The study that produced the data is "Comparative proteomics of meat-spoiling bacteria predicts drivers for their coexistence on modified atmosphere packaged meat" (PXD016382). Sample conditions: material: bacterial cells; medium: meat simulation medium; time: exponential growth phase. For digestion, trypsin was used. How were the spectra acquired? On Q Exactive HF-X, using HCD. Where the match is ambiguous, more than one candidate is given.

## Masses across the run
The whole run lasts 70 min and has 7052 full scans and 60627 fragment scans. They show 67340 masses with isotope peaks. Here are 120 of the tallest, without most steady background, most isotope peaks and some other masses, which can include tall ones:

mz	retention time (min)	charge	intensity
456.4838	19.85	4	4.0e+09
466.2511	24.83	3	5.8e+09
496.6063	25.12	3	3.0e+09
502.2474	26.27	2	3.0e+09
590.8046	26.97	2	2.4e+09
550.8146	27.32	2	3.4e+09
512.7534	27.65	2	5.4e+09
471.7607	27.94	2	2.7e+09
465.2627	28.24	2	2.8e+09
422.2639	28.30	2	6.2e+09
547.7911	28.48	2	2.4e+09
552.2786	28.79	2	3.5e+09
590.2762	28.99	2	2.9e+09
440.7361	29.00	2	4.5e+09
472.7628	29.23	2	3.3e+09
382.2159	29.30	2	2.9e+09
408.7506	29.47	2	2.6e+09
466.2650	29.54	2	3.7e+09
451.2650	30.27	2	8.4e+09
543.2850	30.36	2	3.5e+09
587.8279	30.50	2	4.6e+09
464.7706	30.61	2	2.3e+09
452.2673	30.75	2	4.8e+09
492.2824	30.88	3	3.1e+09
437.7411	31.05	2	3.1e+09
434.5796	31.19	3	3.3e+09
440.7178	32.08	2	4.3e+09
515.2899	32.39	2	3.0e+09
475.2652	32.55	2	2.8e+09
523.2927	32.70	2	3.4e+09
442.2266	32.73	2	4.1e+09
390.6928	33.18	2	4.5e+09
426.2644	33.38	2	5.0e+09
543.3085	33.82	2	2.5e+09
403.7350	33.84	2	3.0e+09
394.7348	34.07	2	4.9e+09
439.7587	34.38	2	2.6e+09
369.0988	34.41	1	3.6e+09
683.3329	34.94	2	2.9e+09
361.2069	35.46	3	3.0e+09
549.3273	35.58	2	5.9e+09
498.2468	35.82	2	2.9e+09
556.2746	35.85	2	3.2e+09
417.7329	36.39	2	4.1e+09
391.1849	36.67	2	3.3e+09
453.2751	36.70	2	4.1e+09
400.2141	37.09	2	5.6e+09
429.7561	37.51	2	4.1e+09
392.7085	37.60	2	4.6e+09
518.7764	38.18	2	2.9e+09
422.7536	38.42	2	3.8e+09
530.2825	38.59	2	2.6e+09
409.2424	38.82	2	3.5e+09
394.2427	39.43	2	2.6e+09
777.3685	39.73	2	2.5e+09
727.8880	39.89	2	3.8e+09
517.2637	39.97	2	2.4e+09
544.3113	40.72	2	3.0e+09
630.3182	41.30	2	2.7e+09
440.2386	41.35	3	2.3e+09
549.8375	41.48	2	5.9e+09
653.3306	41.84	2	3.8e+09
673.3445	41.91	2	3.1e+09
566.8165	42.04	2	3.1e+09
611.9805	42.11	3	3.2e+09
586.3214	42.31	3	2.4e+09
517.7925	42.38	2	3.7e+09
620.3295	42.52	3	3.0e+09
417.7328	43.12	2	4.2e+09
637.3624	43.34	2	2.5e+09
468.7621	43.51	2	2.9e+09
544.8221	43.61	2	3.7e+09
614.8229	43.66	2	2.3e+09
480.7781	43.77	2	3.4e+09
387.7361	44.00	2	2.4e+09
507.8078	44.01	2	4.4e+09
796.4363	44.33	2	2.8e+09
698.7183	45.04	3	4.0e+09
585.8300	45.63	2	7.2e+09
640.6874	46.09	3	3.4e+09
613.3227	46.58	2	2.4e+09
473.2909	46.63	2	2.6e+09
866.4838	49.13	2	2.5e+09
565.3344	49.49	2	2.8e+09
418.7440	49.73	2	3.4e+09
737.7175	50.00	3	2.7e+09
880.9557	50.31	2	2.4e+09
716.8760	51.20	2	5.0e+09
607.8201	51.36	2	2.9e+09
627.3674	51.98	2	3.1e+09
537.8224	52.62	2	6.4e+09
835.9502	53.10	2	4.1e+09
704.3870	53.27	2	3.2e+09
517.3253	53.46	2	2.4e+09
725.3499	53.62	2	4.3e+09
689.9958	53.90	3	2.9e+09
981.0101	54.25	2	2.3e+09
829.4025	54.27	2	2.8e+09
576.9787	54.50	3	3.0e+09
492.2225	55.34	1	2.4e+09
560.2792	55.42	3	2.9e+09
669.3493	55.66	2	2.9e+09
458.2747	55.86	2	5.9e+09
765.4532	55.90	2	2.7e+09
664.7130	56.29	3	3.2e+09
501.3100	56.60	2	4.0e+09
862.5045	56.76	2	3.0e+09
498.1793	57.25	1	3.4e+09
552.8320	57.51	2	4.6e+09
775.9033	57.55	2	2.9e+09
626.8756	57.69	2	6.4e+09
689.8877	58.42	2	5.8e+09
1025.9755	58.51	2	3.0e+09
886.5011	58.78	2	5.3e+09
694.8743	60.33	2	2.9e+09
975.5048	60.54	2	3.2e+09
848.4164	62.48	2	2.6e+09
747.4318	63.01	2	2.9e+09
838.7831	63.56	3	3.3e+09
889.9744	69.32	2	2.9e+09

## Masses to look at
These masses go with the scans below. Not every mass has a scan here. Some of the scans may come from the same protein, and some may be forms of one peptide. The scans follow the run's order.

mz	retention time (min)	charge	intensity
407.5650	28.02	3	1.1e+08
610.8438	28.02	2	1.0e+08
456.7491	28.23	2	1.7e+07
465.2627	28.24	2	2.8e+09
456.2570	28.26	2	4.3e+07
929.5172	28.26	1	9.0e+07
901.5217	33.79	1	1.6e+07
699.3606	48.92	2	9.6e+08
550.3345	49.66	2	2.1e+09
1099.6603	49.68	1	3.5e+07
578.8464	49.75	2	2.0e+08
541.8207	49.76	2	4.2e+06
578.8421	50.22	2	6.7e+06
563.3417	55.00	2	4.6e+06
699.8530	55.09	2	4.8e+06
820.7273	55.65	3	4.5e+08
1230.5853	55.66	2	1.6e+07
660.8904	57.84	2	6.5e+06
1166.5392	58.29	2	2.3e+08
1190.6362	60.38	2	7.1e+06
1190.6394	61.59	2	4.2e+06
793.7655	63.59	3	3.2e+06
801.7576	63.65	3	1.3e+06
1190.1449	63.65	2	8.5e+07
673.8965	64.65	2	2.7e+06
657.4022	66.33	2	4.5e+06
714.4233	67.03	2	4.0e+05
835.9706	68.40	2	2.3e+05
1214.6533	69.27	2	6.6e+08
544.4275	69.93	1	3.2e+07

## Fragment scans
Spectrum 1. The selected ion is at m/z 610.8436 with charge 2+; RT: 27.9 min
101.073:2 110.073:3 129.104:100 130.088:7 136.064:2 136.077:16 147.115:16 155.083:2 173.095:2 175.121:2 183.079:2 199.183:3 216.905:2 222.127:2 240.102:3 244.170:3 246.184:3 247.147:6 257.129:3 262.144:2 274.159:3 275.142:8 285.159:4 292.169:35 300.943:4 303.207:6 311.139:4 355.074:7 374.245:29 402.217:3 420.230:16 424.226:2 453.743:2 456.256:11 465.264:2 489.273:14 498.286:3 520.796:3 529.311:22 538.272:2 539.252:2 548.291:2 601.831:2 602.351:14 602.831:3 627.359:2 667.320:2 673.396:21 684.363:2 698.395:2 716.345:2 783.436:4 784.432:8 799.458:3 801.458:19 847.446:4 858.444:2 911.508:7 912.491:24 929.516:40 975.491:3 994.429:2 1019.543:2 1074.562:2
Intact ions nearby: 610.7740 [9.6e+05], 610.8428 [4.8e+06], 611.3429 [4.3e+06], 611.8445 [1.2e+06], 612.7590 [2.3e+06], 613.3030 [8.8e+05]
Peak assignments: 101.073 -> immonium Q, 129.104 -> y1-H2O, 130.088 -> y1-NH3, 136.077 -> immonium Y, 147.115 -> y1, 246.184 -> y2, 257.129 -> QQ internal, 274.159 -> b2-H2O, 275.142 -> b2-NH3, 292.169 -> b2, 303.207 -> y3, 374.245 -> y4, 402.217 -> b3-H2O, 420.230 -> b3, 424.226 -> b7 2+, 456.256 -> y9-H2O 2+, 465.264 -> y9 2+, 489.273 -> y5, 520.796 -> y10-NH3 2+, 529.311 -> y10 2+, 548.291 -> b4, 673.396 -> y7, 784.432 -> y8-NH3, 801.458 -> y8, 847.446 -> b7, 911.508 -> y9-H2O, 912.491 -> y9-NH3, 929.516 -> y9, 1074.562 -> b10
Interpretation: YKQQAIDAGVK
Est. probability: 99%

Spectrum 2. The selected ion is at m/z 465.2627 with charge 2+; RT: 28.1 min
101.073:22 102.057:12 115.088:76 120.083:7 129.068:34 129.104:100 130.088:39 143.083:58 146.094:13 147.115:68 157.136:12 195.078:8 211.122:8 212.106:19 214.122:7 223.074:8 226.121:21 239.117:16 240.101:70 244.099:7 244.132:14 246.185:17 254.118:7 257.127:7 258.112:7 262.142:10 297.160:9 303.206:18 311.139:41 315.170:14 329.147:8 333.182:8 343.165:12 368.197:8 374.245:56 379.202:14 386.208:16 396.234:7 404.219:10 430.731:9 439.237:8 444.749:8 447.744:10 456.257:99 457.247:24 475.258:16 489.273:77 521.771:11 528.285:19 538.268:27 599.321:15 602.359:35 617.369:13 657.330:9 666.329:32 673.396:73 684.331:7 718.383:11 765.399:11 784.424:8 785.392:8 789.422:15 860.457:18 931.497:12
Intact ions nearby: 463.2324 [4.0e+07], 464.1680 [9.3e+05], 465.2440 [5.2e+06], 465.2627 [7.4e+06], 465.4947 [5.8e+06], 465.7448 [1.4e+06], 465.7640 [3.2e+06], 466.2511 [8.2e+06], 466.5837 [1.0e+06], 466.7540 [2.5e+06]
Relative to scan 1, this peptide measures about 291.16 Da lighter. Shared peaks include that scan's y1, y2, y3, y4, y5 and y7. Moved by the same mass: that scan's b4 to 257.127 (b2 here).
Peak assignments: 101.073 -> a1, 129.068 -> AG internal, 129.104 -> y1-H2O, 130.088 -> y1-NH3, 147.115 -> y1, 239.117 -> b2-H2O, 240.101 -> b2-NH3, 246.185 -> y2, 257.127 -> b2, 303.206 -> y3, 311.139 -> b3-NH3, 343.165 -> DAGV internal, 374.245 -> y4, 456.257 -> p-H2O 2+, 489.273 -> y5, 538.268 -> b5-H2O, 602.359 -> y6, 666.329 -> b7-H2O, 673.396 -> y7, 765.399 -> b8-H2O, 784.424 -> y8-NH3
Interpretation: QQAIDAGVK
Est. probability: 99%

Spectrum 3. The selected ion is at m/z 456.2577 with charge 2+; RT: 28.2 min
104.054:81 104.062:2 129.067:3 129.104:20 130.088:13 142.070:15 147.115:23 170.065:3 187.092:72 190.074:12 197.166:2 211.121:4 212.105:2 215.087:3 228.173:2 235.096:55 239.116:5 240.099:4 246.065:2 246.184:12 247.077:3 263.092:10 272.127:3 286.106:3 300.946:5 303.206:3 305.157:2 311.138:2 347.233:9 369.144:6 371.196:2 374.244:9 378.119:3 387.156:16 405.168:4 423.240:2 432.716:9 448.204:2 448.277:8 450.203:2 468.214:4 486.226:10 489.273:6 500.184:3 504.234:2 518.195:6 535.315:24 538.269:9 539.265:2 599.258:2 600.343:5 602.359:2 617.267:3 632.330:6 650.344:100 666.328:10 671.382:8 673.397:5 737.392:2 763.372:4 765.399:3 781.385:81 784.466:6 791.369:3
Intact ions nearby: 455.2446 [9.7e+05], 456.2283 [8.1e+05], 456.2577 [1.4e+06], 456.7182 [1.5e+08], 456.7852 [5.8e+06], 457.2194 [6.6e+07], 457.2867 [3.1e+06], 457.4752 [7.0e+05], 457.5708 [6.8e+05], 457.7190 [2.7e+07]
Peak assignments: none
Interpretation: none found

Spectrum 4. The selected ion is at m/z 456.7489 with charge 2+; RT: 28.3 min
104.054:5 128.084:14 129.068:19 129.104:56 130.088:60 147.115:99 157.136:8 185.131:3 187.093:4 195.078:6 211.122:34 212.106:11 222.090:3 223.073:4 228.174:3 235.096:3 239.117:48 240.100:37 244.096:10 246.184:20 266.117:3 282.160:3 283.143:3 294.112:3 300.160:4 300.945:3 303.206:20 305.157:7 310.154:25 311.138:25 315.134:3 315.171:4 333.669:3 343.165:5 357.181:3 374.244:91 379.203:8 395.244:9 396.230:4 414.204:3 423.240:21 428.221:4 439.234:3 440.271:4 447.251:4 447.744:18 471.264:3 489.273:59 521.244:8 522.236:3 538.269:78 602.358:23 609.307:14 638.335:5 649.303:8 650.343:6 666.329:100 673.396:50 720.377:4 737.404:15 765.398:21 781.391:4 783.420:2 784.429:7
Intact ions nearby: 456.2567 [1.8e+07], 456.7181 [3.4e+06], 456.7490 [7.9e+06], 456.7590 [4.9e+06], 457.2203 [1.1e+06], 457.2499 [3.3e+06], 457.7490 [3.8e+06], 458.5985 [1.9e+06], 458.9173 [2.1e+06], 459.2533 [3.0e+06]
Against scan 2, this peptide measures about 17.03 Da lighter. Recurring here: that scan's y1, y2, y3, y4, y5, y6 and y7. Shifted by that mass: scan 2's b2 to 240.100.
Peak assignments: 129.068 -> AG internal, 129.104 -> y1-H2O, 130.088 -> y1-NH3, 147.115 -> y1, 157.136 -> AI-CO internal, 185.131 -> AI internal, 212.106 -> a2, 222.090 -> b2-H2O, 223.073 -> b2-NH3, 228.174 -> y2-H2O, 240.100 -> b2, 244.096 -> DAG internal, 246.184 -> y2, 283.143 -> a3, 294.112 -> b3-NH3, 300.160 -> AID internal, 303.206 -> y3, 311.138 -> b3, 343.165 -> DAGV internal, 357.181 -> IDAG internal, 374.244 -> y4, 428.221 -> QAID internal, 447.744 -> p-H2O 2+, 471.264 -> y5-H2O, 489.273 -> y5, 521.244 -> b5-H2O, 602.358 -> y6, 649.303 -> b7-H2O, 673.396 -> y7, 784.429 -> y8-NH3
Interpretation: (pyro)-QQAIDAGVK
Est. probability: 99%

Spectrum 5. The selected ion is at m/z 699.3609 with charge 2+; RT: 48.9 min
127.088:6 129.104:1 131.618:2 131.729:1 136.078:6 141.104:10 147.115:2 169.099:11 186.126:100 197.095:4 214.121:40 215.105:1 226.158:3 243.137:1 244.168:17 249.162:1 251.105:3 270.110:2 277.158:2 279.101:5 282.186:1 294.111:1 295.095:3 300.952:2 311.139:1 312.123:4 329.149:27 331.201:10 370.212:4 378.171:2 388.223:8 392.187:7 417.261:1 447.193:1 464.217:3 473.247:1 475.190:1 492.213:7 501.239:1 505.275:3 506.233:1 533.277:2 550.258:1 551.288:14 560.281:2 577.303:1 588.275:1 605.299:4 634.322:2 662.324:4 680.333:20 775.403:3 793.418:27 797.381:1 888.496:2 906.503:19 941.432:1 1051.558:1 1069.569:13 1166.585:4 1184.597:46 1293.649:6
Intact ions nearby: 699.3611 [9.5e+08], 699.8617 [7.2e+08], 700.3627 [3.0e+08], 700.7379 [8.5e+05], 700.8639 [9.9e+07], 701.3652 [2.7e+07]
Peak assignments: 129.104 -> y1-H2O, 136.078 -> immonium Y, 147.115 -> y1, 186.126 -> a2, 197.095 -> b2-NH3, 214.121 -> b2, 215.105 -> VD internal, 226.158 -> y2-H2O, 243.137 -> IE internal, 244.168 -> y2, 249.162 -> YL-CO internal, 251.105 -> DY-CO internal, 277.158 -> YL internal, 279.101 -> DY internal, 311.139 -> b3-H2O, 312.123 -> b3-NH3, 329.149 -> b3, 331.201 -> y3, 370.212 -> y4-H2O, 378.171 -> VDY internal, 388.223 -> y4, 392.187 -> DYL internal, 464.217 -> a4, 475.190 -> b4-NH3, 492.213 -> b4, 505.275 -> DYLI internal, 533.277 -> y5-H2O, 551.288 -> y5, 577.303 -> a5, 588.275 -> b5-NH3, 605.299 -> b5, 662.324 -> y6-H2O, 680.333 -> y6, 775.403 -> y7-H2O, 793.418 -> y7, 888.496 -> y8-H2O, 906.503 -> y8, 1051.558 -> y9-H2O, 1069.569 -> y9, 1166.585 -> y10-H2O, 1184.597 -> y10
Interpretation: NVDYLIEYGSPK
Est. probability: 99%

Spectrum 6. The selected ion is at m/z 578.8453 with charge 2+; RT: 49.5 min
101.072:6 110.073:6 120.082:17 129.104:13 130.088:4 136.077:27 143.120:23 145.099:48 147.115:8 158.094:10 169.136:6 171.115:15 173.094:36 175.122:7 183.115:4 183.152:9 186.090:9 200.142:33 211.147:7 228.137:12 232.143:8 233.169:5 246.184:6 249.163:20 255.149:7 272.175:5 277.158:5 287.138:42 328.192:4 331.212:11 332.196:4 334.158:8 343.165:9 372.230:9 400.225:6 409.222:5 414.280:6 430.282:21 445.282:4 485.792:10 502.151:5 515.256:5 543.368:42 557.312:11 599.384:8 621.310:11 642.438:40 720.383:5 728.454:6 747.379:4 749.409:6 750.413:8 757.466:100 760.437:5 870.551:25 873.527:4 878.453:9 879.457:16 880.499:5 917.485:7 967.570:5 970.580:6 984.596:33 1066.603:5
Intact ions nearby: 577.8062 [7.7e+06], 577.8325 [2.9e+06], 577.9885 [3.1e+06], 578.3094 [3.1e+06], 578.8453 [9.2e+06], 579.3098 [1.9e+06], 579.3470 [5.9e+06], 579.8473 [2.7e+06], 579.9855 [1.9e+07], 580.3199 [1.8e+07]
Peak assignments: 145.099 -> a2, 158.094 -> AN-CO internal, 173.094 -> b2, 186.090 -> AN internal, 200.142 -> NI-CO internal, 228.137 -> NI internal, 232.143 -> y2, 287.138 -> b3, 328.192 -> IDV internal, 331.212 -> y3, 343.165 -> NID internal, 372.230 -> a4, 400.225 -> b4, 430.282 -> y4, 515.256 -> b5, 543.368 -> y5, 642.438 -> y6, 757.466 -> y7, 870.551 -> y8, 967.570 -> y9-NH3, 984.596 -> y9
Interpretation: TANIDVLVVRG
Est. probability: 99%

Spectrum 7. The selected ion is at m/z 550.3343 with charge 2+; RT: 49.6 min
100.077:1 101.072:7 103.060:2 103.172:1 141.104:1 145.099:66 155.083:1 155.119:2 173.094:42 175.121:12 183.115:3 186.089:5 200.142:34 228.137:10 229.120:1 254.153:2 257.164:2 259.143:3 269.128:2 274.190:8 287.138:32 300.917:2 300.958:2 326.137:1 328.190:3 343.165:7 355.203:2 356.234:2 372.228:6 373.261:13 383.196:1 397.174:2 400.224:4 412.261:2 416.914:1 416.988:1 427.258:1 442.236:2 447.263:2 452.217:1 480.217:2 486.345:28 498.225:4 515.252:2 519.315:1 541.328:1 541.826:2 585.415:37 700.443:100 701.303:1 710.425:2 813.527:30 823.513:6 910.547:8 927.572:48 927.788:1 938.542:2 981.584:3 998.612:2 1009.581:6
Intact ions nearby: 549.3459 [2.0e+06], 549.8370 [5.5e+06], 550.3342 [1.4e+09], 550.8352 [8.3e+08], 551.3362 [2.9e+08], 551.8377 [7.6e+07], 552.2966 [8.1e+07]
Against scan 6, this peptide measures about 57.02 Da lighter. Recurring here: scan 6's b2, b3, b4 and b5. Shifted by that mass: that scan's y2 to 175.121 (y1 here), y3 to 274.190 (y2 here), y4 to 373.261 (y3 here), y5 to 486.345 (y4 here), y6 to 585.415 (y5 here).
Peak assignments: 145.099 -> a2, 155.083 -> b2-H2O, 173.094 -> b2, 175.121 -> y1, 186.089 -> AN internal, 200.142 -> NI-CO internal, 228.137 -> NI internal, 229.120 -> ID internal, 257.164 -> y2-NH3, 259.143 -> a3, 269.128 -> b3-H2O, 274.190 -> y2, 287.138 -> b3, 328.190 -> IDV internal, 343.165 -> NID internal, 356.234 -> y3-NH3, 372.228 -> a4, 373.261 -> y3, 383.196 -> b4-NH3, 400.224 -> b4, 427.258 -> DVLV internal, 442.236 -> NIDV internal, 486.345 -> y4, 498.225 -> b5-NH3, 515.252 -> b5, 541.328 -> p-H2O 2+, 541.826 -> p-NH3 2+, 585.415 -> y5, 700.443 -> y6, 813.527 -> y7, 910.547 -> y8-NH3, 927.572 -> y8, 981.584 -> y9-NH3, 998.612 -> y9
Interpretation: TANIDVLVVR
Est. probability: 99%

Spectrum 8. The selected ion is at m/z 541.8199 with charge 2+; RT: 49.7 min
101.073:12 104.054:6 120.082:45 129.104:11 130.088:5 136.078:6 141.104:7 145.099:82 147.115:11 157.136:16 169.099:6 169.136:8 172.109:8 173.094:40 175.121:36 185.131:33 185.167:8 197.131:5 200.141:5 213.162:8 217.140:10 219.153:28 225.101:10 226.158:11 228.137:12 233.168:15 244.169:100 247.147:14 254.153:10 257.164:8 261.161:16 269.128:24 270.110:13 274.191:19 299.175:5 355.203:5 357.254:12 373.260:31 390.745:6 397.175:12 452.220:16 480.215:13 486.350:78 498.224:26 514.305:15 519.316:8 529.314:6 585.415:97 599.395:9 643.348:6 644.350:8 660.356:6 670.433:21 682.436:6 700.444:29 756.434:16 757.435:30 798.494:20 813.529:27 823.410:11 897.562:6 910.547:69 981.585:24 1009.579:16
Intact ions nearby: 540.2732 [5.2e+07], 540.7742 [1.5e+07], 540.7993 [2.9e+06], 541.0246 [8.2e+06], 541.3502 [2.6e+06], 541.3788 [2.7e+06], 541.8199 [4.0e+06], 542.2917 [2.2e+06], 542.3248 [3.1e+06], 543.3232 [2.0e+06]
Relative to scan 7, this peptide measures about 17.03 Da lighter. Recurring here: that scan's b2, y1, y2, y3, y4, y5, y6 and y7. Shifted by that mass: scan 7's b3 to 270.110, b5 to 498.224, y8 to 910.547, y9 to 981.585.
Peak assignments: 145.099 -> a2, 173.094 -> b2, 175.121 -> y1, 185.167 -> VL-CO internal, 213.162 -> VL internal, 257.164 -> y2-NH3, 270.110 -> b3, 274.191 -> y2, 373.260 -> y3, 397.175 -> AN(-nh3)ID internal, 480.215 -> b5-H2O, 486.350 -> y4, 498.224 -> b5, 585.415 -> y5, 682.436 -> y6-H2O, 700.444 -> y6, 813.529 -> y7, 910.547 -> y8, 981.585 -> y9
Interpretation: TAN(-nh3)IDVLVVR
Est. probability: 90%

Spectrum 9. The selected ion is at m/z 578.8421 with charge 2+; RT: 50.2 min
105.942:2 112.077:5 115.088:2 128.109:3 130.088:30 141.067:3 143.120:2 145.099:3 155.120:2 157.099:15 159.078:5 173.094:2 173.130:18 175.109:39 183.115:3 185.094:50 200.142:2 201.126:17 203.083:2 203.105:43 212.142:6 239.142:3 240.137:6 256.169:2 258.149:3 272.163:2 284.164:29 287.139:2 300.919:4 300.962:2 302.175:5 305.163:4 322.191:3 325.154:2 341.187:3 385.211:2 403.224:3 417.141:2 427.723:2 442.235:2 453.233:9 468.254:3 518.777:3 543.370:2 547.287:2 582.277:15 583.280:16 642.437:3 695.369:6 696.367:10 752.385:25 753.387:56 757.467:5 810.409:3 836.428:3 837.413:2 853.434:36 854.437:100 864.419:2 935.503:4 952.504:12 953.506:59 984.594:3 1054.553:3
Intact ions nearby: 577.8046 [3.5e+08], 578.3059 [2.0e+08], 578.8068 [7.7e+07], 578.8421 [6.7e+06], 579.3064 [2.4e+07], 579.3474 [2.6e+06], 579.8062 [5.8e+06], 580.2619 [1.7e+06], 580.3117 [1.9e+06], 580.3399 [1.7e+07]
The same precursor as scan 6. Recurring here: scan 6's b2, b3, y5, y6, y7 and y9.
Peak assignments: 145.099 -> a2, 173.094 -> b2, 287.139 -> b3, 543.370 -> y5, 642.437 -> y6, 757.467 -> y7, 984.594 -> y9
Interpretation: TANIDVLVVRG
Est. probability: 90%

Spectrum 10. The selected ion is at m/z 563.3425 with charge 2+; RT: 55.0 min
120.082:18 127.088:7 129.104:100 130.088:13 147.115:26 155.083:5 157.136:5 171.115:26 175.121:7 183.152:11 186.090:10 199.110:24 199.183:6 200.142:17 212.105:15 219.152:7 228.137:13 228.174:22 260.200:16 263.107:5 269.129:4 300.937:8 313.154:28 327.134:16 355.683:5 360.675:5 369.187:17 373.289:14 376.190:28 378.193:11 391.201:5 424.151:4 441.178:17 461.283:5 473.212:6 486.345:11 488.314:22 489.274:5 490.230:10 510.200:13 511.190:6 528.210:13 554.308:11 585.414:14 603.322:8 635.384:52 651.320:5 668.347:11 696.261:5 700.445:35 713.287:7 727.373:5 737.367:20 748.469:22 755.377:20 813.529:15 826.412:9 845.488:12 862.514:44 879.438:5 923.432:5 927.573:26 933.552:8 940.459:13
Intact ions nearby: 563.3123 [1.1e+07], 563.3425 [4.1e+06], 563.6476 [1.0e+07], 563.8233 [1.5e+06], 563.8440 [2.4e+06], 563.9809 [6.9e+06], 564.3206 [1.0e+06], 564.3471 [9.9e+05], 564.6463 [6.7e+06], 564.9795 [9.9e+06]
Against scan 7, this peptide measures about 26.02 Da heavier. The peaks in common include that scan's y1, y4, y5, y6, y7 and y8. Moved by the same mass: that scan's b2 to 199.110, b3 to 313.154.
Peak assignments: 171.115 -> a2, 175.121 -> y1, 199.110 -> b2, 313.154 -> b3, 486.345 -> y4, 585.414 -> y5, 700.445 -> y6, 813.529 -> y7, 927.573 -> y8, 933.552 -> b9-H2O
Interpretation: (+26)-TANIDVLVVR
Est. probability: 80%

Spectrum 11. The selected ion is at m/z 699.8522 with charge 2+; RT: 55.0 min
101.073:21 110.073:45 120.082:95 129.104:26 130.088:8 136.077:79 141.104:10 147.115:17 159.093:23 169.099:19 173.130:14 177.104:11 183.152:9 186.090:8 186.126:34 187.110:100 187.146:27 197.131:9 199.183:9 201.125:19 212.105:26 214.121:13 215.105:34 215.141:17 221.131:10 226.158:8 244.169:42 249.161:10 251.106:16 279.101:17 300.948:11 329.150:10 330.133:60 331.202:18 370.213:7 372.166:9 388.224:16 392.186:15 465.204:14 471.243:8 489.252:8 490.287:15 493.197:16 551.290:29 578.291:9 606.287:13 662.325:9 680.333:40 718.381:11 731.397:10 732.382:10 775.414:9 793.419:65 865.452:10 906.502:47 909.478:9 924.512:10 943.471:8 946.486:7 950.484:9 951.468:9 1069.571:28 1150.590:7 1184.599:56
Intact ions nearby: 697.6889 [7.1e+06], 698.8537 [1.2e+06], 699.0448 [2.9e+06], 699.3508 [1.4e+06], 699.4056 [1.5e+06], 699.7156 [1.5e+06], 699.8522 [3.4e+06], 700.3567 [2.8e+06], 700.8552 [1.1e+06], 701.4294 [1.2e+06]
Relative to scan 5, this peptide measures about 0.98 Da heavier. Recurring here: scan 5's y3, y4, y5, y6, y7, y8, y9 and y10. Moved by the same mass: that scan's b2 to 215.105, b3 to 330.133, b4 to 493.197, b5 to 606.287.
Peak assignments: 129.104 -> y1-H2O, 130.088 -> y1-NH3, 136.077 -> immonium Y, 147.115 -> y1, 187.110 -> a2, 215.105 -> b2, 226.158 -> y2-H2O, 244.169 -> y2, 251.106 -> DY-CO internal, 279.101 -> DY internal, 330.133 -> b3, 331.202 -> y3, 370.213 -> y4-H2O, 388.224 -> y4, 392.186 -> DYL internal, 465.204 -> a4, 493.197 -> b4, 551.290 -> y5, 578.291 -> a5, 606.287 -> b5, 662.325 -> y6-H2O, 680.333 -> y6, 775.414 -> y7-H2O, 793.419 -> y7, 906.502 -> y8, 1069.571 -> y9, 1184.599 -> y10
Interpretation: N(deam)VDYLIEYGSPK
Est. probability: 98%

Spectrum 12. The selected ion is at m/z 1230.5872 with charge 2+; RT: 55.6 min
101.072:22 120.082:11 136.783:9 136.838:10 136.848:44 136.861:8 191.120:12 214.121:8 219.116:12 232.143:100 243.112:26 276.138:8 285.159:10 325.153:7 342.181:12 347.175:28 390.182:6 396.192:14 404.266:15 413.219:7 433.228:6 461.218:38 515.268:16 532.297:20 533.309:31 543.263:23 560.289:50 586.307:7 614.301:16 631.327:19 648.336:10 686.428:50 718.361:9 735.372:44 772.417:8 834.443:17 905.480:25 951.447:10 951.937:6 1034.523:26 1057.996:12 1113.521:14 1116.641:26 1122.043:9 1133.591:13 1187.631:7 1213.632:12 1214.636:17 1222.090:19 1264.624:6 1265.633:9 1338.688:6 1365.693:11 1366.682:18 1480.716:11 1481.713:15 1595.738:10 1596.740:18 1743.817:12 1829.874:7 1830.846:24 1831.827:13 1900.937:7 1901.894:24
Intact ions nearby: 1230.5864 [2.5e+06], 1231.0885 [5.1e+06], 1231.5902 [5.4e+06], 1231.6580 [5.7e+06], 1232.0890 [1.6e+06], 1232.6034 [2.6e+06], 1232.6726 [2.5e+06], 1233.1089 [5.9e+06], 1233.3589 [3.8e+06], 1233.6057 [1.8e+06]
Peak assignments: 101.072 -> immonium Q, 120.082 -> immonium F, 191.120 -> a2, 219.116 -> b2, 285.159 -> NVA internal, 342.181 -> QNV internal, 347.175 -> b3, 390.182 -> FQN internal, 404.266 -> y3, 413.219 -> QNVA internal, 433.228 -> a4, 461.218 -> b4, 532.297 -> a5, 533.309 -> y4, 543.263 -> b5-NH3, 560.289 -> b5, 614.301 -> b6-NH3, 631.327 -> b6, 648.336 -> y5, 718.361 -> b7, 735.372 -> y6, 834.443 -> y7, 905.480 -> y8, 1034.523 -> y9, 1133.591 -> y10, 1264.624 -> y11, 1265.633 -> y11 isotope, 1365.693 -> y12, 1480.716 -> y13, 1481.713 -> y13 isotope, 1595.738 -> y14, 1596.740 -> y14 isotope
Interpretation: AFQNVASFDDTMVEAVSDETRK
Est. probability: 99%

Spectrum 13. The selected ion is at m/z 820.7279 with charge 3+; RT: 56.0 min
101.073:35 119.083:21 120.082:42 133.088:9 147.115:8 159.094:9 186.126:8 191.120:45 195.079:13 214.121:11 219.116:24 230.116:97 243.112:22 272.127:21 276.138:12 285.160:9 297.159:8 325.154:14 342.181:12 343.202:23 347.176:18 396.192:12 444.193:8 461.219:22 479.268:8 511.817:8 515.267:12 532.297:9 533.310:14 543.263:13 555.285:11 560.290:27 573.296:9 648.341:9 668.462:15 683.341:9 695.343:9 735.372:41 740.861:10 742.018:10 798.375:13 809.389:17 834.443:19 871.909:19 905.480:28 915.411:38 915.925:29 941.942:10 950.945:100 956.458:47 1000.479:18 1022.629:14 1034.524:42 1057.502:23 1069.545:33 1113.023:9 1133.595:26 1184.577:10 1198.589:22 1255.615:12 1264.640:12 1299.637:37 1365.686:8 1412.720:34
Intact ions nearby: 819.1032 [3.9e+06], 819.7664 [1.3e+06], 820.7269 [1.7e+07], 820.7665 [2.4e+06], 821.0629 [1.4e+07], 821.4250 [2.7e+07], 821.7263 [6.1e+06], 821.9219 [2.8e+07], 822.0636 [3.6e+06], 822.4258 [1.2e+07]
The same neutral mass as scan 12, at another charge and at about the same time. The peaks in common include scan 12's y5, y6, y7, y8, y9, y10, y11 and y12.
Peak assignments: 101.073 -> immonium Q, 120.082 -> immonium F, 147.115 -> y1, 186.126 -> NV-CO internal, 191.120 -> a2, 214.121 -> NV internal, 219.116 -> b2, 243.112 -> QN internal, 276.138 -> FQ internal, 285.160 -> NVA internal, 342.181 -> QNV internal, 347.176 -> b3, 444.193 -> b4-NH3, 461.219 -> b4, 532.297 -> a5, 533.310 -> y4, 543.263 -> b5-NH3, 560.290 -> b5, 648.341 -> y5, 683.341 -> y12 2+, 735.372 -> y6, 740.861 -> y13 2+, 798.375 -> y14 2+, 834.443 -> y7, 871.909 -> y15 2+, 905.480 -> y8, 941.942 -> y17-H2O 2+, 950.945 -> y17 2+, 1000.479 -> y18 2+, 1034.524 -> y9, 1057.502 -> y19 2+, 1113.023 -> y20-NH3 2+, 1133.595 -> y10, 1264.640 -> y11, 1365.686 -> y12
Interpretation: AFQNVASFDDTMVEAVSDETRK
Est. probability: 99%
Likely also present: TQLTEIFNTDNAFK [z=2] - 230.116 -> b2, 343.202 -> b3, 479.268 -> y4, 573.296 -> b5, 695.343 -> y6, 809.389 -> y7, 956.458 -> y8, 1069.545 -> y9, 1198.589 -> y10, 1299.637 -> y11, 1412.720 -> y12

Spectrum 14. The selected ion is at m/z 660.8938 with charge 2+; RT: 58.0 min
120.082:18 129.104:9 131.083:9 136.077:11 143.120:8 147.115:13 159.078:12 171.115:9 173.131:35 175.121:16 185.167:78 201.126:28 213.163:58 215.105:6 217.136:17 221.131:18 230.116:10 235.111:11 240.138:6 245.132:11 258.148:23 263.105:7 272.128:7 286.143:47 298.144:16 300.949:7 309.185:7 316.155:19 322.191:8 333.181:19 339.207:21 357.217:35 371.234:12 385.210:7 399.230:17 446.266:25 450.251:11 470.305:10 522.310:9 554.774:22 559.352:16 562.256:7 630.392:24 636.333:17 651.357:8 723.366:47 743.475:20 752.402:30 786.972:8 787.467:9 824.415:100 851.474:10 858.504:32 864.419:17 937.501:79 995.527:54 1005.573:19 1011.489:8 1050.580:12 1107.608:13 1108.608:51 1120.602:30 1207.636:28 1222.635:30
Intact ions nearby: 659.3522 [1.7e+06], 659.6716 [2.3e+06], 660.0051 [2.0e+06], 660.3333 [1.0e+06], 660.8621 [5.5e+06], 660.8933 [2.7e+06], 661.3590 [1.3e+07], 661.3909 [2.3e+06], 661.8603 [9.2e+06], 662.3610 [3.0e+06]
Peak assignments: 120.082 -> immonium F, 175.121 -> y1, 185.167 -> a2, 213.163 -> b2, 240.138 -> IGS-H2O internal, 258.148 -> IGS internal, 357.217 -> VIGS internal, 470.305 -> b5, 522.310 -> y4, 651.357 -> y5, 752.402 -> y6, 851.474 -> y7, 995.527 -> y9, 1108.608 -> y10
Interpretation: LVIGSVTEFVTR
Est. probability: 90%
Likely also present: LSDFDLAILGEK [z=2] - 147.115 -> y1, 201.126 -> b2, 316.155 -> b3, 333.181 -> y3, 446.266 -> y4, 559.352 -> y5, 630.392 -> y6, 743.475 -> y7, 858.504 -> y8, 1005.573 -> y9, 1120.602 -> y10, 1207.636 -> y11

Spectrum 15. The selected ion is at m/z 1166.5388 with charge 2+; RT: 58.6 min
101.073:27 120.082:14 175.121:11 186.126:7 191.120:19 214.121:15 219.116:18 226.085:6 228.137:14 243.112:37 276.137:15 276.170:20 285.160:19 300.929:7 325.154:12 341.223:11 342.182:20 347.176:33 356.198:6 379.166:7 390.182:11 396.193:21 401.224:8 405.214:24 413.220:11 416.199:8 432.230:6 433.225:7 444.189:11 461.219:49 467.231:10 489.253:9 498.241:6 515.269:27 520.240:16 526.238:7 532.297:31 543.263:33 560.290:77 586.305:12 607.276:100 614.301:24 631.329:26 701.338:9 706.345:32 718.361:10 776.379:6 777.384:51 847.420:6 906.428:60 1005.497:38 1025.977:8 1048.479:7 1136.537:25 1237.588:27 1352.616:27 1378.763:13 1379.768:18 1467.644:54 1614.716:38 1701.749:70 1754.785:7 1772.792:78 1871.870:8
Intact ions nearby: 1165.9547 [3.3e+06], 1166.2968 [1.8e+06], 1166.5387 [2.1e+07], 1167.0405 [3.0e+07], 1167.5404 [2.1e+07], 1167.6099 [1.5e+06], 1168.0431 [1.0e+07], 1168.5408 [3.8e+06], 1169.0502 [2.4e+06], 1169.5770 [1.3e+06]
Relative to scan 12, the neutral mass is about 128.10 Da lighter. The peaks in common include scan 12's b2, b3, b4, b5, b6 and b7. Shifted by that mass: that scan's y3 to 276.170 (y2 here), y4 to 405.214 (y3 here), y5 to 520.240 (y4 here), y6 to 607.276 (y5 here), y7 to 706.345 (y6 here).
Peak assignments: 101.073 -> immonium Q, 120.082 -> immonium F, 175.121 -> y1, 186.126 -> NV-CO internal, 191.120 -> a2, 214.121 -> NV internal, 219.116 -> b2, 243.112 -> QN internal, 276.137 -> FQ internal, 276.170 -> y2, 285.160 -> NVA internal, 342.182 -> QNV internal, 347.176 -> b3, 390.182 -> FQN internal, 405.214 -> y3, 413.220 -> QNVA internal, 433.225 -> a4, 444.189 -> b4-NH3, 461.219 -> b4, 489.253 -> FQNV internal, 520.240 -> y4, 532.297 -> a5, 543.263 -> b5-NH3, 560.290 -> b5, 607.276 -> y5, 614.301 -> b6-NH3, 631.329 -> b6, 701.338 -> b7-NH3, 706.345 -> y6, 718.361 -> b7, 777.384 -> y7, 847.420 -> b8-H2O, 906.428 -> y8, 1005.497 -> y9, 1048.479 -> y19-H2O 2+, 1136.537 -> y10, 1237.588 -> y11, 1352.616 -> y12, 1467.644 -> y13, 1614.716 -> y14, 1701.749 -> y15, 1754.785 -> y16-H2O, 1772.792 -> y16, 1871.870 -> y17
Interpretation: AFQNVASFDDTMVEAVSDETR
Est. probability: 99%

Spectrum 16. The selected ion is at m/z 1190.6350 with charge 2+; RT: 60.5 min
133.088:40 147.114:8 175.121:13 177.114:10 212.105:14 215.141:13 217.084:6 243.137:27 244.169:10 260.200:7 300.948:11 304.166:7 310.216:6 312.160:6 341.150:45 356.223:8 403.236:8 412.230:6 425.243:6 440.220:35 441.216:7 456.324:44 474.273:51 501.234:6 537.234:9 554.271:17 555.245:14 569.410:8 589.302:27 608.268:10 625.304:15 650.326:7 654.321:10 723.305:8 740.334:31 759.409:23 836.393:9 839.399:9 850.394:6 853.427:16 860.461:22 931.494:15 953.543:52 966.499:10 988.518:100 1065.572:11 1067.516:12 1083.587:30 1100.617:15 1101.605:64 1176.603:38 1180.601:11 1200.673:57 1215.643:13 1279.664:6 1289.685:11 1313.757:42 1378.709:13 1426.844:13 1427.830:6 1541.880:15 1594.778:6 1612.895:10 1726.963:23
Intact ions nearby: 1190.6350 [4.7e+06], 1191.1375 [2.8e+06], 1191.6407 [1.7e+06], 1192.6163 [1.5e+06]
Peak assignments: 175.121 -> y1, 212.105 -> PN internal, 304.166 -> y2, 312.160 -> b3, 341.150 -> PNE internal, 403.236 -> y3, 440.220 -> VPNE internal, 474.273 -> y4, 537.234 -> b5-H2O, 555.245 -> b5, 589.302 -> y5, 625.304 -> PNEVNA internal, 654.321 -> b6, 759.409 -> y7, 839.399 -> b8, 860.461 -> y8, 931.494 -> y9, 988.518 -> y10, 1067.516 -> b10, 1083.587 -> y21 2+, 1101.605 -> y11, 1180.601 -> b11, 1200.673 -> y12, 1279.664 -> b12, 1313.757 -> y13, 1426.844 -> y14, 1541.880 -> y15, 1612.895 -> y16, 1726.963 -> y17
Interpretation: DVPNEVNADIIVIGATGLN(deam)AVER
Est. probability: 99%

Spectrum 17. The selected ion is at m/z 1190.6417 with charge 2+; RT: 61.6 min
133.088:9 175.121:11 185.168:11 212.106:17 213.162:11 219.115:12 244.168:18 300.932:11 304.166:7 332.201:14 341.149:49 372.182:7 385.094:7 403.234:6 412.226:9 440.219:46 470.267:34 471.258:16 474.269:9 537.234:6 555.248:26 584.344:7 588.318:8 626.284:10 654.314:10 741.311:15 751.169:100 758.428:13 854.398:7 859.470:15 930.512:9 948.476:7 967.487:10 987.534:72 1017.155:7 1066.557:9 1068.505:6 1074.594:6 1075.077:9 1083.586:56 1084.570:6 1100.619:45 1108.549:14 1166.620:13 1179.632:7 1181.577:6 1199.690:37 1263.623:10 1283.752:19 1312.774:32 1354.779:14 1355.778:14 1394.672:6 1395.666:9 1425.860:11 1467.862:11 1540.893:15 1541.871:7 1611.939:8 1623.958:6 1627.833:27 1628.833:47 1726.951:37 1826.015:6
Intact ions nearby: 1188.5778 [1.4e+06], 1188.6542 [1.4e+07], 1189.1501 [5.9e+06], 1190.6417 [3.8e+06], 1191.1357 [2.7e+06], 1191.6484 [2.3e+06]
Same precursor as scan 16. A modification may sit on another residue here, which would move the fragments between the two sites. The peaks in common include scan 16's b5, b6, y1, y2, y3, y4, y17 and y21 2+.
Peak assignments: 175.121 -> y1, 185.168 -> IV-CO internal, 212.106 -> PN internal, 213.162 -> IV internal, 304.166 -> y2, 341.149 -> PNE internal, 403.234 -> y3, 440.219 -> VPNE internal, 474.269 -> y4, 537.234 -> b5-H2O, 555.248 -> b5, 588.318 -> y5, 626.284 -> PNEVN(deam)A internal, 654.314 -> b6, 758.428 -> y7, 859.470 -> y8, 930.512 -> y9, 987.534 -> y10, 1068.505 -> b10, 1074.594 -> y21-H2O 2+, 1075.077 -> y21-NH3 2+, 1083.586 -> y21 2+, 1100.619 -> y11, 1181.577 -> b11, 1199.690 -> y12, 1263.623 -> b12-NH3, 1312.774 -> y13, 1425.860 -> y14, 1540.893 -> y15, 1611.939 -> y16, 1726.951 -> y17, 1826.015 -> y18
Interpretation: DVPNEVN(deam)ADIIVIGATGLNAVER
Est. probability: 99%

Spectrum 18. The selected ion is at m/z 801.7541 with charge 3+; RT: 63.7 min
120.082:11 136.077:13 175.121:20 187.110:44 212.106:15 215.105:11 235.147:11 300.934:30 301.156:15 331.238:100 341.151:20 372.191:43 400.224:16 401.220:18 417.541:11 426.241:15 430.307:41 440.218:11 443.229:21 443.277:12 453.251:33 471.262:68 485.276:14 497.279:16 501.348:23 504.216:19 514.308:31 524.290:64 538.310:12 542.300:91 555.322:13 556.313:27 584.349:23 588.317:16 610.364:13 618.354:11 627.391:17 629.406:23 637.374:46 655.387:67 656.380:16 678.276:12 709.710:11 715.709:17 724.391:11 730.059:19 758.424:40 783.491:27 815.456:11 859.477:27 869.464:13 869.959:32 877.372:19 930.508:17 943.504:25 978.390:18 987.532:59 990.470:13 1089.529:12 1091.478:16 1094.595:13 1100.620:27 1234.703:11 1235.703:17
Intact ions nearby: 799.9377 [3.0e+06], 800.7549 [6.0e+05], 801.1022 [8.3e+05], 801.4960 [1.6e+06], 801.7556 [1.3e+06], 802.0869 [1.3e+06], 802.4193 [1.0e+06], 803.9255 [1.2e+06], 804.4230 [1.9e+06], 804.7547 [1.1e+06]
Against scan 17, this peptide measures about 22.97 Da heavier. The peaks in common include that scan's y1, y5, y7, y8, y9, y10 and y11. Shifted by that mass: scan 17's b10 to 1091.478.
Peak assignments: 175.121 -> y1, 187.110 -> a2, 215.105 -> b2, 542.300 -> y11-NH3 2+, 588.317 -> y5, 678.276 -> b6, 758.424 -> y7, 859.477 -> y8, 930.508 -> y9, 978.390 -> b9, 987.532 -> y10, 1091.478 -> b10, 1100.620 -> y11
Interpretation: DVPNEVNADIIVIGATGLNAVER, carrying an aluminium ion in place of three protons (+23.958 Da) at an undetermined site
Est. probability: 90%

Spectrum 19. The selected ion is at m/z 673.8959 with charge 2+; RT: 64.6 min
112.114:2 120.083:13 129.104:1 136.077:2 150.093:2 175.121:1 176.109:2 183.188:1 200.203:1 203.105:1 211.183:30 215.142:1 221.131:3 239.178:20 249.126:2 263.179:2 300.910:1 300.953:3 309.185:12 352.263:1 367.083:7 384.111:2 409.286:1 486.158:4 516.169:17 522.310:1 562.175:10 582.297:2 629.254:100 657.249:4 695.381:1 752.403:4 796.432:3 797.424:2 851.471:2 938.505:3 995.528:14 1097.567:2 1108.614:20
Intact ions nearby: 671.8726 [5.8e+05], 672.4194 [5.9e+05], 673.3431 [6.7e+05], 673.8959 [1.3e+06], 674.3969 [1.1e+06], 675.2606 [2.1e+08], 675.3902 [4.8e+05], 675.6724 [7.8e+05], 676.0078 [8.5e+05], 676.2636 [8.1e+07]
Against scan 14, the neutral mass is about 26.00 Da heavier. Shared peaks include scan 14's y1, y4, y6, y7, y9 and y10.
Peak assignments: 112.114 -> a1, 120.083 -> immonium F, 175.121 -> y1, 211.183 -> a2, 239.178 -> b2, 352.263 -> b3, 409.286 -> b4, 522.310 -> y4, 752.403 -> y6, 851.471 -> y7, 938.505 -> y8, 995.528 -> y9, 1108.614 -> y10
Interpretation: (+26)-LVIGSVTEFVTR
Est. probability: 80%

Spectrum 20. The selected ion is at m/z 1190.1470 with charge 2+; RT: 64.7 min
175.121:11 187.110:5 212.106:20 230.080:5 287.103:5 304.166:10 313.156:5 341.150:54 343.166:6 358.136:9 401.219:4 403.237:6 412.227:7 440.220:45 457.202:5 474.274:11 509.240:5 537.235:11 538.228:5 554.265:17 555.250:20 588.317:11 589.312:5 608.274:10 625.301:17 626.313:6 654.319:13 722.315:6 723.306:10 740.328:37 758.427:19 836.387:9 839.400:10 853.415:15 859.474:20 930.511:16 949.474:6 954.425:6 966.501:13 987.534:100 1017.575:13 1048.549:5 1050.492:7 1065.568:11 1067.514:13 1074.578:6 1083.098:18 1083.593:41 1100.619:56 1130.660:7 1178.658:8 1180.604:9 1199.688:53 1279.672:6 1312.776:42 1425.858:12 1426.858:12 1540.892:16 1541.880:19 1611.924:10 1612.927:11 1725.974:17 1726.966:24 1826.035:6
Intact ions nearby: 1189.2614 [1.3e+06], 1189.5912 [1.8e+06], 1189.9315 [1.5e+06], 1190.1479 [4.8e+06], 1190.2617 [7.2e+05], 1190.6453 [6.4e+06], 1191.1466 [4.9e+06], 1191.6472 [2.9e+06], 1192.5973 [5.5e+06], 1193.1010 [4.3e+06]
Relative to scan 16, the neutral mass is about 0.98 Da lighter. Recurring here: that scan's b8, b10, b11, b12, y1, y2, y3 and y4. Moved by the same mass: scan 16's y5 to 588.317, y7 to 758.427, y8 to 859.474, y9 to 930.511, y10 to 987.534.
Peak assignments: 175.121 -> y1, 187.110 -> a2, 212.106 -> PN internal, 304.166 -> y2, 341.150 -> PNE internal, 343.166 -> NEV internal, 403.237 -> y3, 440.220 -> VPNE internal, 474.274 -> y4, 537.235 -> b5-H2O, 554.265 -> PNEVN internal, 555.250 -> b5, 588.317 -> y5, 625.301 -> PNEVNA internal, 654.319 -> b6, 758.427 -> y7, 839.400 -> b8, 859.474 -> y8, 930.511 -> y9, 954.425 -> b9, 987.534 -> y10, 1050.492 -> b10-NH3, 1067.514 -> b10, 1074.578 -> y21-NH3 2+, 1083.098 -> y21 2+, 1083.593 -> y11-NH3, 1100.619 -> y11, 1180.604 -> b11, 1199.688 -> y12, 1279.672 -> b12, 1312.776 -> y13, 1425.858 -> y14, 1426.858 -> y14 isotope, 1540.892 -> y15, 1611.924 -> y16, 1612.927 -> y16 isotope, 1725.974 -> y17, 1726.966 -> y17 isotope
Interpretation: DVPNEVNADIIVIGATGLNAVER
Est. probability: 99%

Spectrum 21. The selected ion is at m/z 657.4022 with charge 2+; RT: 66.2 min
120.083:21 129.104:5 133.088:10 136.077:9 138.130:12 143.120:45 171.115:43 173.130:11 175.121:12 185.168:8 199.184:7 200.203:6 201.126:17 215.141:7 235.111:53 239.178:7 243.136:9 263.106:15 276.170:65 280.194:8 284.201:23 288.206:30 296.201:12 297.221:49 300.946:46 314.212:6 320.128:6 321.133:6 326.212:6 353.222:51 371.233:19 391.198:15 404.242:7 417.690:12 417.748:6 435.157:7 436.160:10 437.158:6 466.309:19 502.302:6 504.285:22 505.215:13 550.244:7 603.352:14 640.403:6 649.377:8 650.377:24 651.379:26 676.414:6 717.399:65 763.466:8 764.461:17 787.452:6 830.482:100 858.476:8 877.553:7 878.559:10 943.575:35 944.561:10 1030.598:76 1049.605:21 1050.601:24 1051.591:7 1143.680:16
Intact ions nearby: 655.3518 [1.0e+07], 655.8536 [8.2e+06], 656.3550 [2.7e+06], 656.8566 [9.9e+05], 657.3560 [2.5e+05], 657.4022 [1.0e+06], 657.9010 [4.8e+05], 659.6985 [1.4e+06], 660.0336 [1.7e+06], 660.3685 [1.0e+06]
Peak assignments: 143.120 -> a2, 171.115 -> b2, 173.130 -> LS-CO internal, 175.121 -> y1, 201.126 -> LS internal, 276.170 -> y2, 284.201 -> b3, 296.201 -> ILS-H2O internal, 314.212 -> ILS internal, 353.222 -> b4-H2O, 371.233 -> b4, 391.198 -> y3, 466.309 -> b5-H2O, 504.285 -> y4, 603.352 -> y5, 717.399 -> y6, 830.482 -> y7, 943.575 -> y8, 1030.598 -> y9, 1143.680 -> y10
Interpretation: GILSILNVIDTR
Est. probability: 99%

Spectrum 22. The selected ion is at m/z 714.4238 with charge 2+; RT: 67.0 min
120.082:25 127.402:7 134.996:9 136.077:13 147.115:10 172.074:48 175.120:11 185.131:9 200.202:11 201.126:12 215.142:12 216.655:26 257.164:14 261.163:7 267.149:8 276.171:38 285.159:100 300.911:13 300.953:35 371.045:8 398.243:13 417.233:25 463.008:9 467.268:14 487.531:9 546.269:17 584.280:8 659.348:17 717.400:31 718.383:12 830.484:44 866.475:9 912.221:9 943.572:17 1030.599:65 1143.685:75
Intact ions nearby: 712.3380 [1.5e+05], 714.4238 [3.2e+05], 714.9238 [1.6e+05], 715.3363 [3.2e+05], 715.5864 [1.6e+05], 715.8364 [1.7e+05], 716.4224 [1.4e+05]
Compared with scan 21, the neutral mass is about 114.04 Da heavier. Shared peaks include that scan's y1, y2, y6, y7, y8, y9 and y10. Moved by the same mass: that scan's b2 to 285.159 (b3 here), b3 to 398.243 (b4 here).
Peak assignments: 172.074 -> b2, 175.120 -> y1, 201.126 -> LS internal, 257.164 -> a3, 267.149 -> b3-H2O, 276.171 -> y2, 285.159 -> b3, 398.243 -> b4, 467.268 -> b5-H2O, 717.400 -> y6, 830.484 -> y7, 943.572 -> y8, 1030.599 -> y9, 1143.685 -> y10
Interpretation: NGILSILNVIDTR
Est. probability: 99%

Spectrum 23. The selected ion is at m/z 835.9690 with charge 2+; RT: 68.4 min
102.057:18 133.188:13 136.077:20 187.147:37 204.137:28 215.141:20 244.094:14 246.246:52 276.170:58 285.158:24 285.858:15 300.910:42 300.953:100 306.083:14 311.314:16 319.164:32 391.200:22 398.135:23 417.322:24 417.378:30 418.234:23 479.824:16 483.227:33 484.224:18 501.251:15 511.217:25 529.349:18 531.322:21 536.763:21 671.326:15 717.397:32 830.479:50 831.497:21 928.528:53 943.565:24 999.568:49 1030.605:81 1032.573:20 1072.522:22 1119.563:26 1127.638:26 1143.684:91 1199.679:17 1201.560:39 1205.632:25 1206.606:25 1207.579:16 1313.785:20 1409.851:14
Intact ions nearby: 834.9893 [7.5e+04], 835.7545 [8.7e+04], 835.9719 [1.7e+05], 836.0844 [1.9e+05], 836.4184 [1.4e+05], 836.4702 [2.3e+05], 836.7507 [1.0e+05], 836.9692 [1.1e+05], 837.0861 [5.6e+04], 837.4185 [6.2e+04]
Compared with scan 22, this peptide measures about 243.09 Da heavier. Shared peaks include that scan's y2, y6, y7, y8, y9 and y10.
Peak assignments: 244.094 -> b3, 276.170 -> y2, 285.158 -> NGI internal, 391.200 -> y3, 398.135 -> b5-NH3, 511.217 -> b6-NH3, 717.397 -> y6, 830.479 -> y7, 943.565 -> y8, 1030.605 -> y9, 1143.684 -> y10, 1313.785 -> y12, 1409.851 -> y13-H2O
Interpretation: AGDNGILSILNVIDTR
Est. probability: 99%

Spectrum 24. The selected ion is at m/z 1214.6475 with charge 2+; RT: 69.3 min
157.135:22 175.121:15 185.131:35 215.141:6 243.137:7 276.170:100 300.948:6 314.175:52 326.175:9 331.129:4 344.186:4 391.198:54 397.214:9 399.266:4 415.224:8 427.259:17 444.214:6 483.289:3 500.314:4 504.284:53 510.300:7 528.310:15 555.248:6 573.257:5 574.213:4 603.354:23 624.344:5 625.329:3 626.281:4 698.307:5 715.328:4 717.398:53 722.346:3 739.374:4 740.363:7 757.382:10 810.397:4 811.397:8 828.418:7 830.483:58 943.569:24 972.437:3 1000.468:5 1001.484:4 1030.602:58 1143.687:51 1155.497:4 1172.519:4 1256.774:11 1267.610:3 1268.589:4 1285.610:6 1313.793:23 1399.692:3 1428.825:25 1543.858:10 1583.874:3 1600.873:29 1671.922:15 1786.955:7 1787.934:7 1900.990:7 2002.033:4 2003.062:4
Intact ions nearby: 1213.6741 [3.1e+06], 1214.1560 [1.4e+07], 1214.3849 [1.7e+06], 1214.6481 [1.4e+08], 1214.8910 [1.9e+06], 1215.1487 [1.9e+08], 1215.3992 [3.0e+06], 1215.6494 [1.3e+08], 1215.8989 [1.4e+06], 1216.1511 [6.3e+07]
Compared with scan 23, this peptide measures about 757.36 Da heavier. The peaks in common include scan 23's y2, y3, y6, y7, y8, y9, y10 and y12.
Peak assignments: 157.135 -> a2, 175.121 -> y1, 185.131 -> b2, 215.141 -> LT internal, 243.137 -> IE internal, 276.170 -> y2, 314.175 -> b3, 326.175 -> ELT-H2O internal, 331.129 -> TND internal, 344.186 -> ELT internal, 391.198 -> y3, 399.266 -> a4, 427.259 -> b4, 444.214 -> LTND internal, 500.314 -> a5, 504.284 -> y4, 510.300 -> b5-H2O, 528.310 -> b5, 603.354 -> y5, 624.344 -> b6-H2O, 625.329 -> b6-NH3, 717.398 -> y6, 739.374 -> b7-H2O, 757.382 -> b7, 811.397 -> b8-NH3, 828.418 -> b8, 830.483 -> y7, 943.569 -> y8, 1000.468 -> b10, 1030.602 -> y9, 1143.687 -> y10, 1155.497 -> b12-NH3, 1172.519 -> b12, 1256.774 -> y11, 1268.589 -> b13-NH3, 1285.610 -> b13, 1313.793 -> y12, 1428.825 -> y13, 1543.858 -> y14, 1600.873 -> y15, 1671.922 -> y16, 1786.955 -> y17, 1900.990 -> y18, 2002.033 -> y19
Interpretation: AIELTNDAGDN(deam)GILSILNVIDTR
Est. probability: 99%

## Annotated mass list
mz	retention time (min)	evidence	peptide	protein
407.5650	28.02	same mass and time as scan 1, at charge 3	YKQQAIDAGVK	Universal stress protein (A0AB35G1F1)
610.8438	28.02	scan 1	YKQQAIDAGVK	Universal stress protein (A0AB35G1F1)
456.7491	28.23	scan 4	(pyro)-QQAIDAGVK	Universal stress protein (A0AB35G1F1)
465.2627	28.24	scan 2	QQAIDAGVK	Universal stress protein (A0AB35G1F1)
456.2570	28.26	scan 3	no label	-
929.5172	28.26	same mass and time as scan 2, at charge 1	QQAIDAGVK	Universal stress protein (A0AB35G1F1)
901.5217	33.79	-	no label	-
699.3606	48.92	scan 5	NVDYLIEYGSPK	Universal stress protein (A0AB35G1F1)
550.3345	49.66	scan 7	TANIDVLVVR	Universal stress protein (A0AB35G1F1)
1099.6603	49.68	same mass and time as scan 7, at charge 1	TANIDVLVVR	Universal stress protein (A0AB35G1F1)
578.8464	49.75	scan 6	TANIDVLVVRG	Universal stress protein (A0AB35G1F1)
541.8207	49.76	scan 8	TAN(-nh3)IDVLVVR	Universal stress protein (A0AB35G1F1)
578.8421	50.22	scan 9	TANIDVLVVRG	Universal stress protein (A0AB35G1F1)
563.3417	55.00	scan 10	(+26)-TANIDVLVVR (uncertain)	Universal stress protein (A0AB35G1F1), if the peptide is right
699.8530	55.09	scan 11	N(deam)VDYLIEYGSPK	Universal stress protein (A0AB35G1F1)
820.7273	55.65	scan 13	AFQNVASFDDTMVEAVSDETRK	Universal stress protein (A0AB35G1F1)
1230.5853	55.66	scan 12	AFQNVASFDDTMVEAVSDETRK	Universal stress protein (A0AB35G1F1)
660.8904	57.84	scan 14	LVIGSVTEFVTR	Universal stress protein (A0AB35G1F1)
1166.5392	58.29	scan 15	AFQNVASFDDTMVEAVSDETR	Universal stress protein (A0AB35G1F1)
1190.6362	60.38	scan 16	DVPNEVNADIIVIGATGLN(deam)AVER	Universal stress protein (A0AB35G1F1)
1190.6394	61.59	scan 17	DVPNEVN(deam)ADIIVIGATGLNAVER	Universal stress protein (A0AB35G1F1)
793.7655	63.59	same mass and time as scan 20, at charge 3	DVPNEVNADIIVIGATGLNAVER	Universal stress protein (A0AB35G1F1)
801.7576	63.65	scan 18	DVPNEVNADIIVIGATGLNAVER with an aluminium ion in place of three protons (+23.958 Da); the site is not settled	Universal stress protein (A0AB35G1F1)
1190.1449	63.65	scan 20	DVPNEVNADIIVIGATGLNAVER	Universal stress protein (A0AB35G1F1)
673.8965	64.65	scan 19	(+26)-LVIGSVTEFVTR (uncertain)	Universal stress protein (A0AB35G1F1), if the peptide is right
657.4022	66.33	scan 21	GILSILNVIDTR	Universal stress protein (A0AB35G1F1)
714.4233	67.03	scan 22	NGILSILNVIDTR	Universal stress protein (A0AB35G1F1)
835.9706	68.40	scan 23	AGDNGILSILNVIDTR	Universal stress protein (A0AB35G1F1)
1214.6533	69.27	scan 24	AIELTNDAGDN(deam)GILSILNVIDTR	Universal stress protein (A0AB35G1F1)
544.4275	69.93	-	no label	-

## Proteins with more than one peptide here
- Scans 1, 2, 4, 5, 6, 7, 8, 9, 11, 12, 13, 14, 15, 16, 17, 18, 20, 21, 22, 23 and 24: 13 peptides of Universal stress protein (KII88_08655, A0AB35G1F1). These scans cover residues 25-69, 74-96 and 102-147 of its 147 residues. Scans 10 and 19 may belong here too.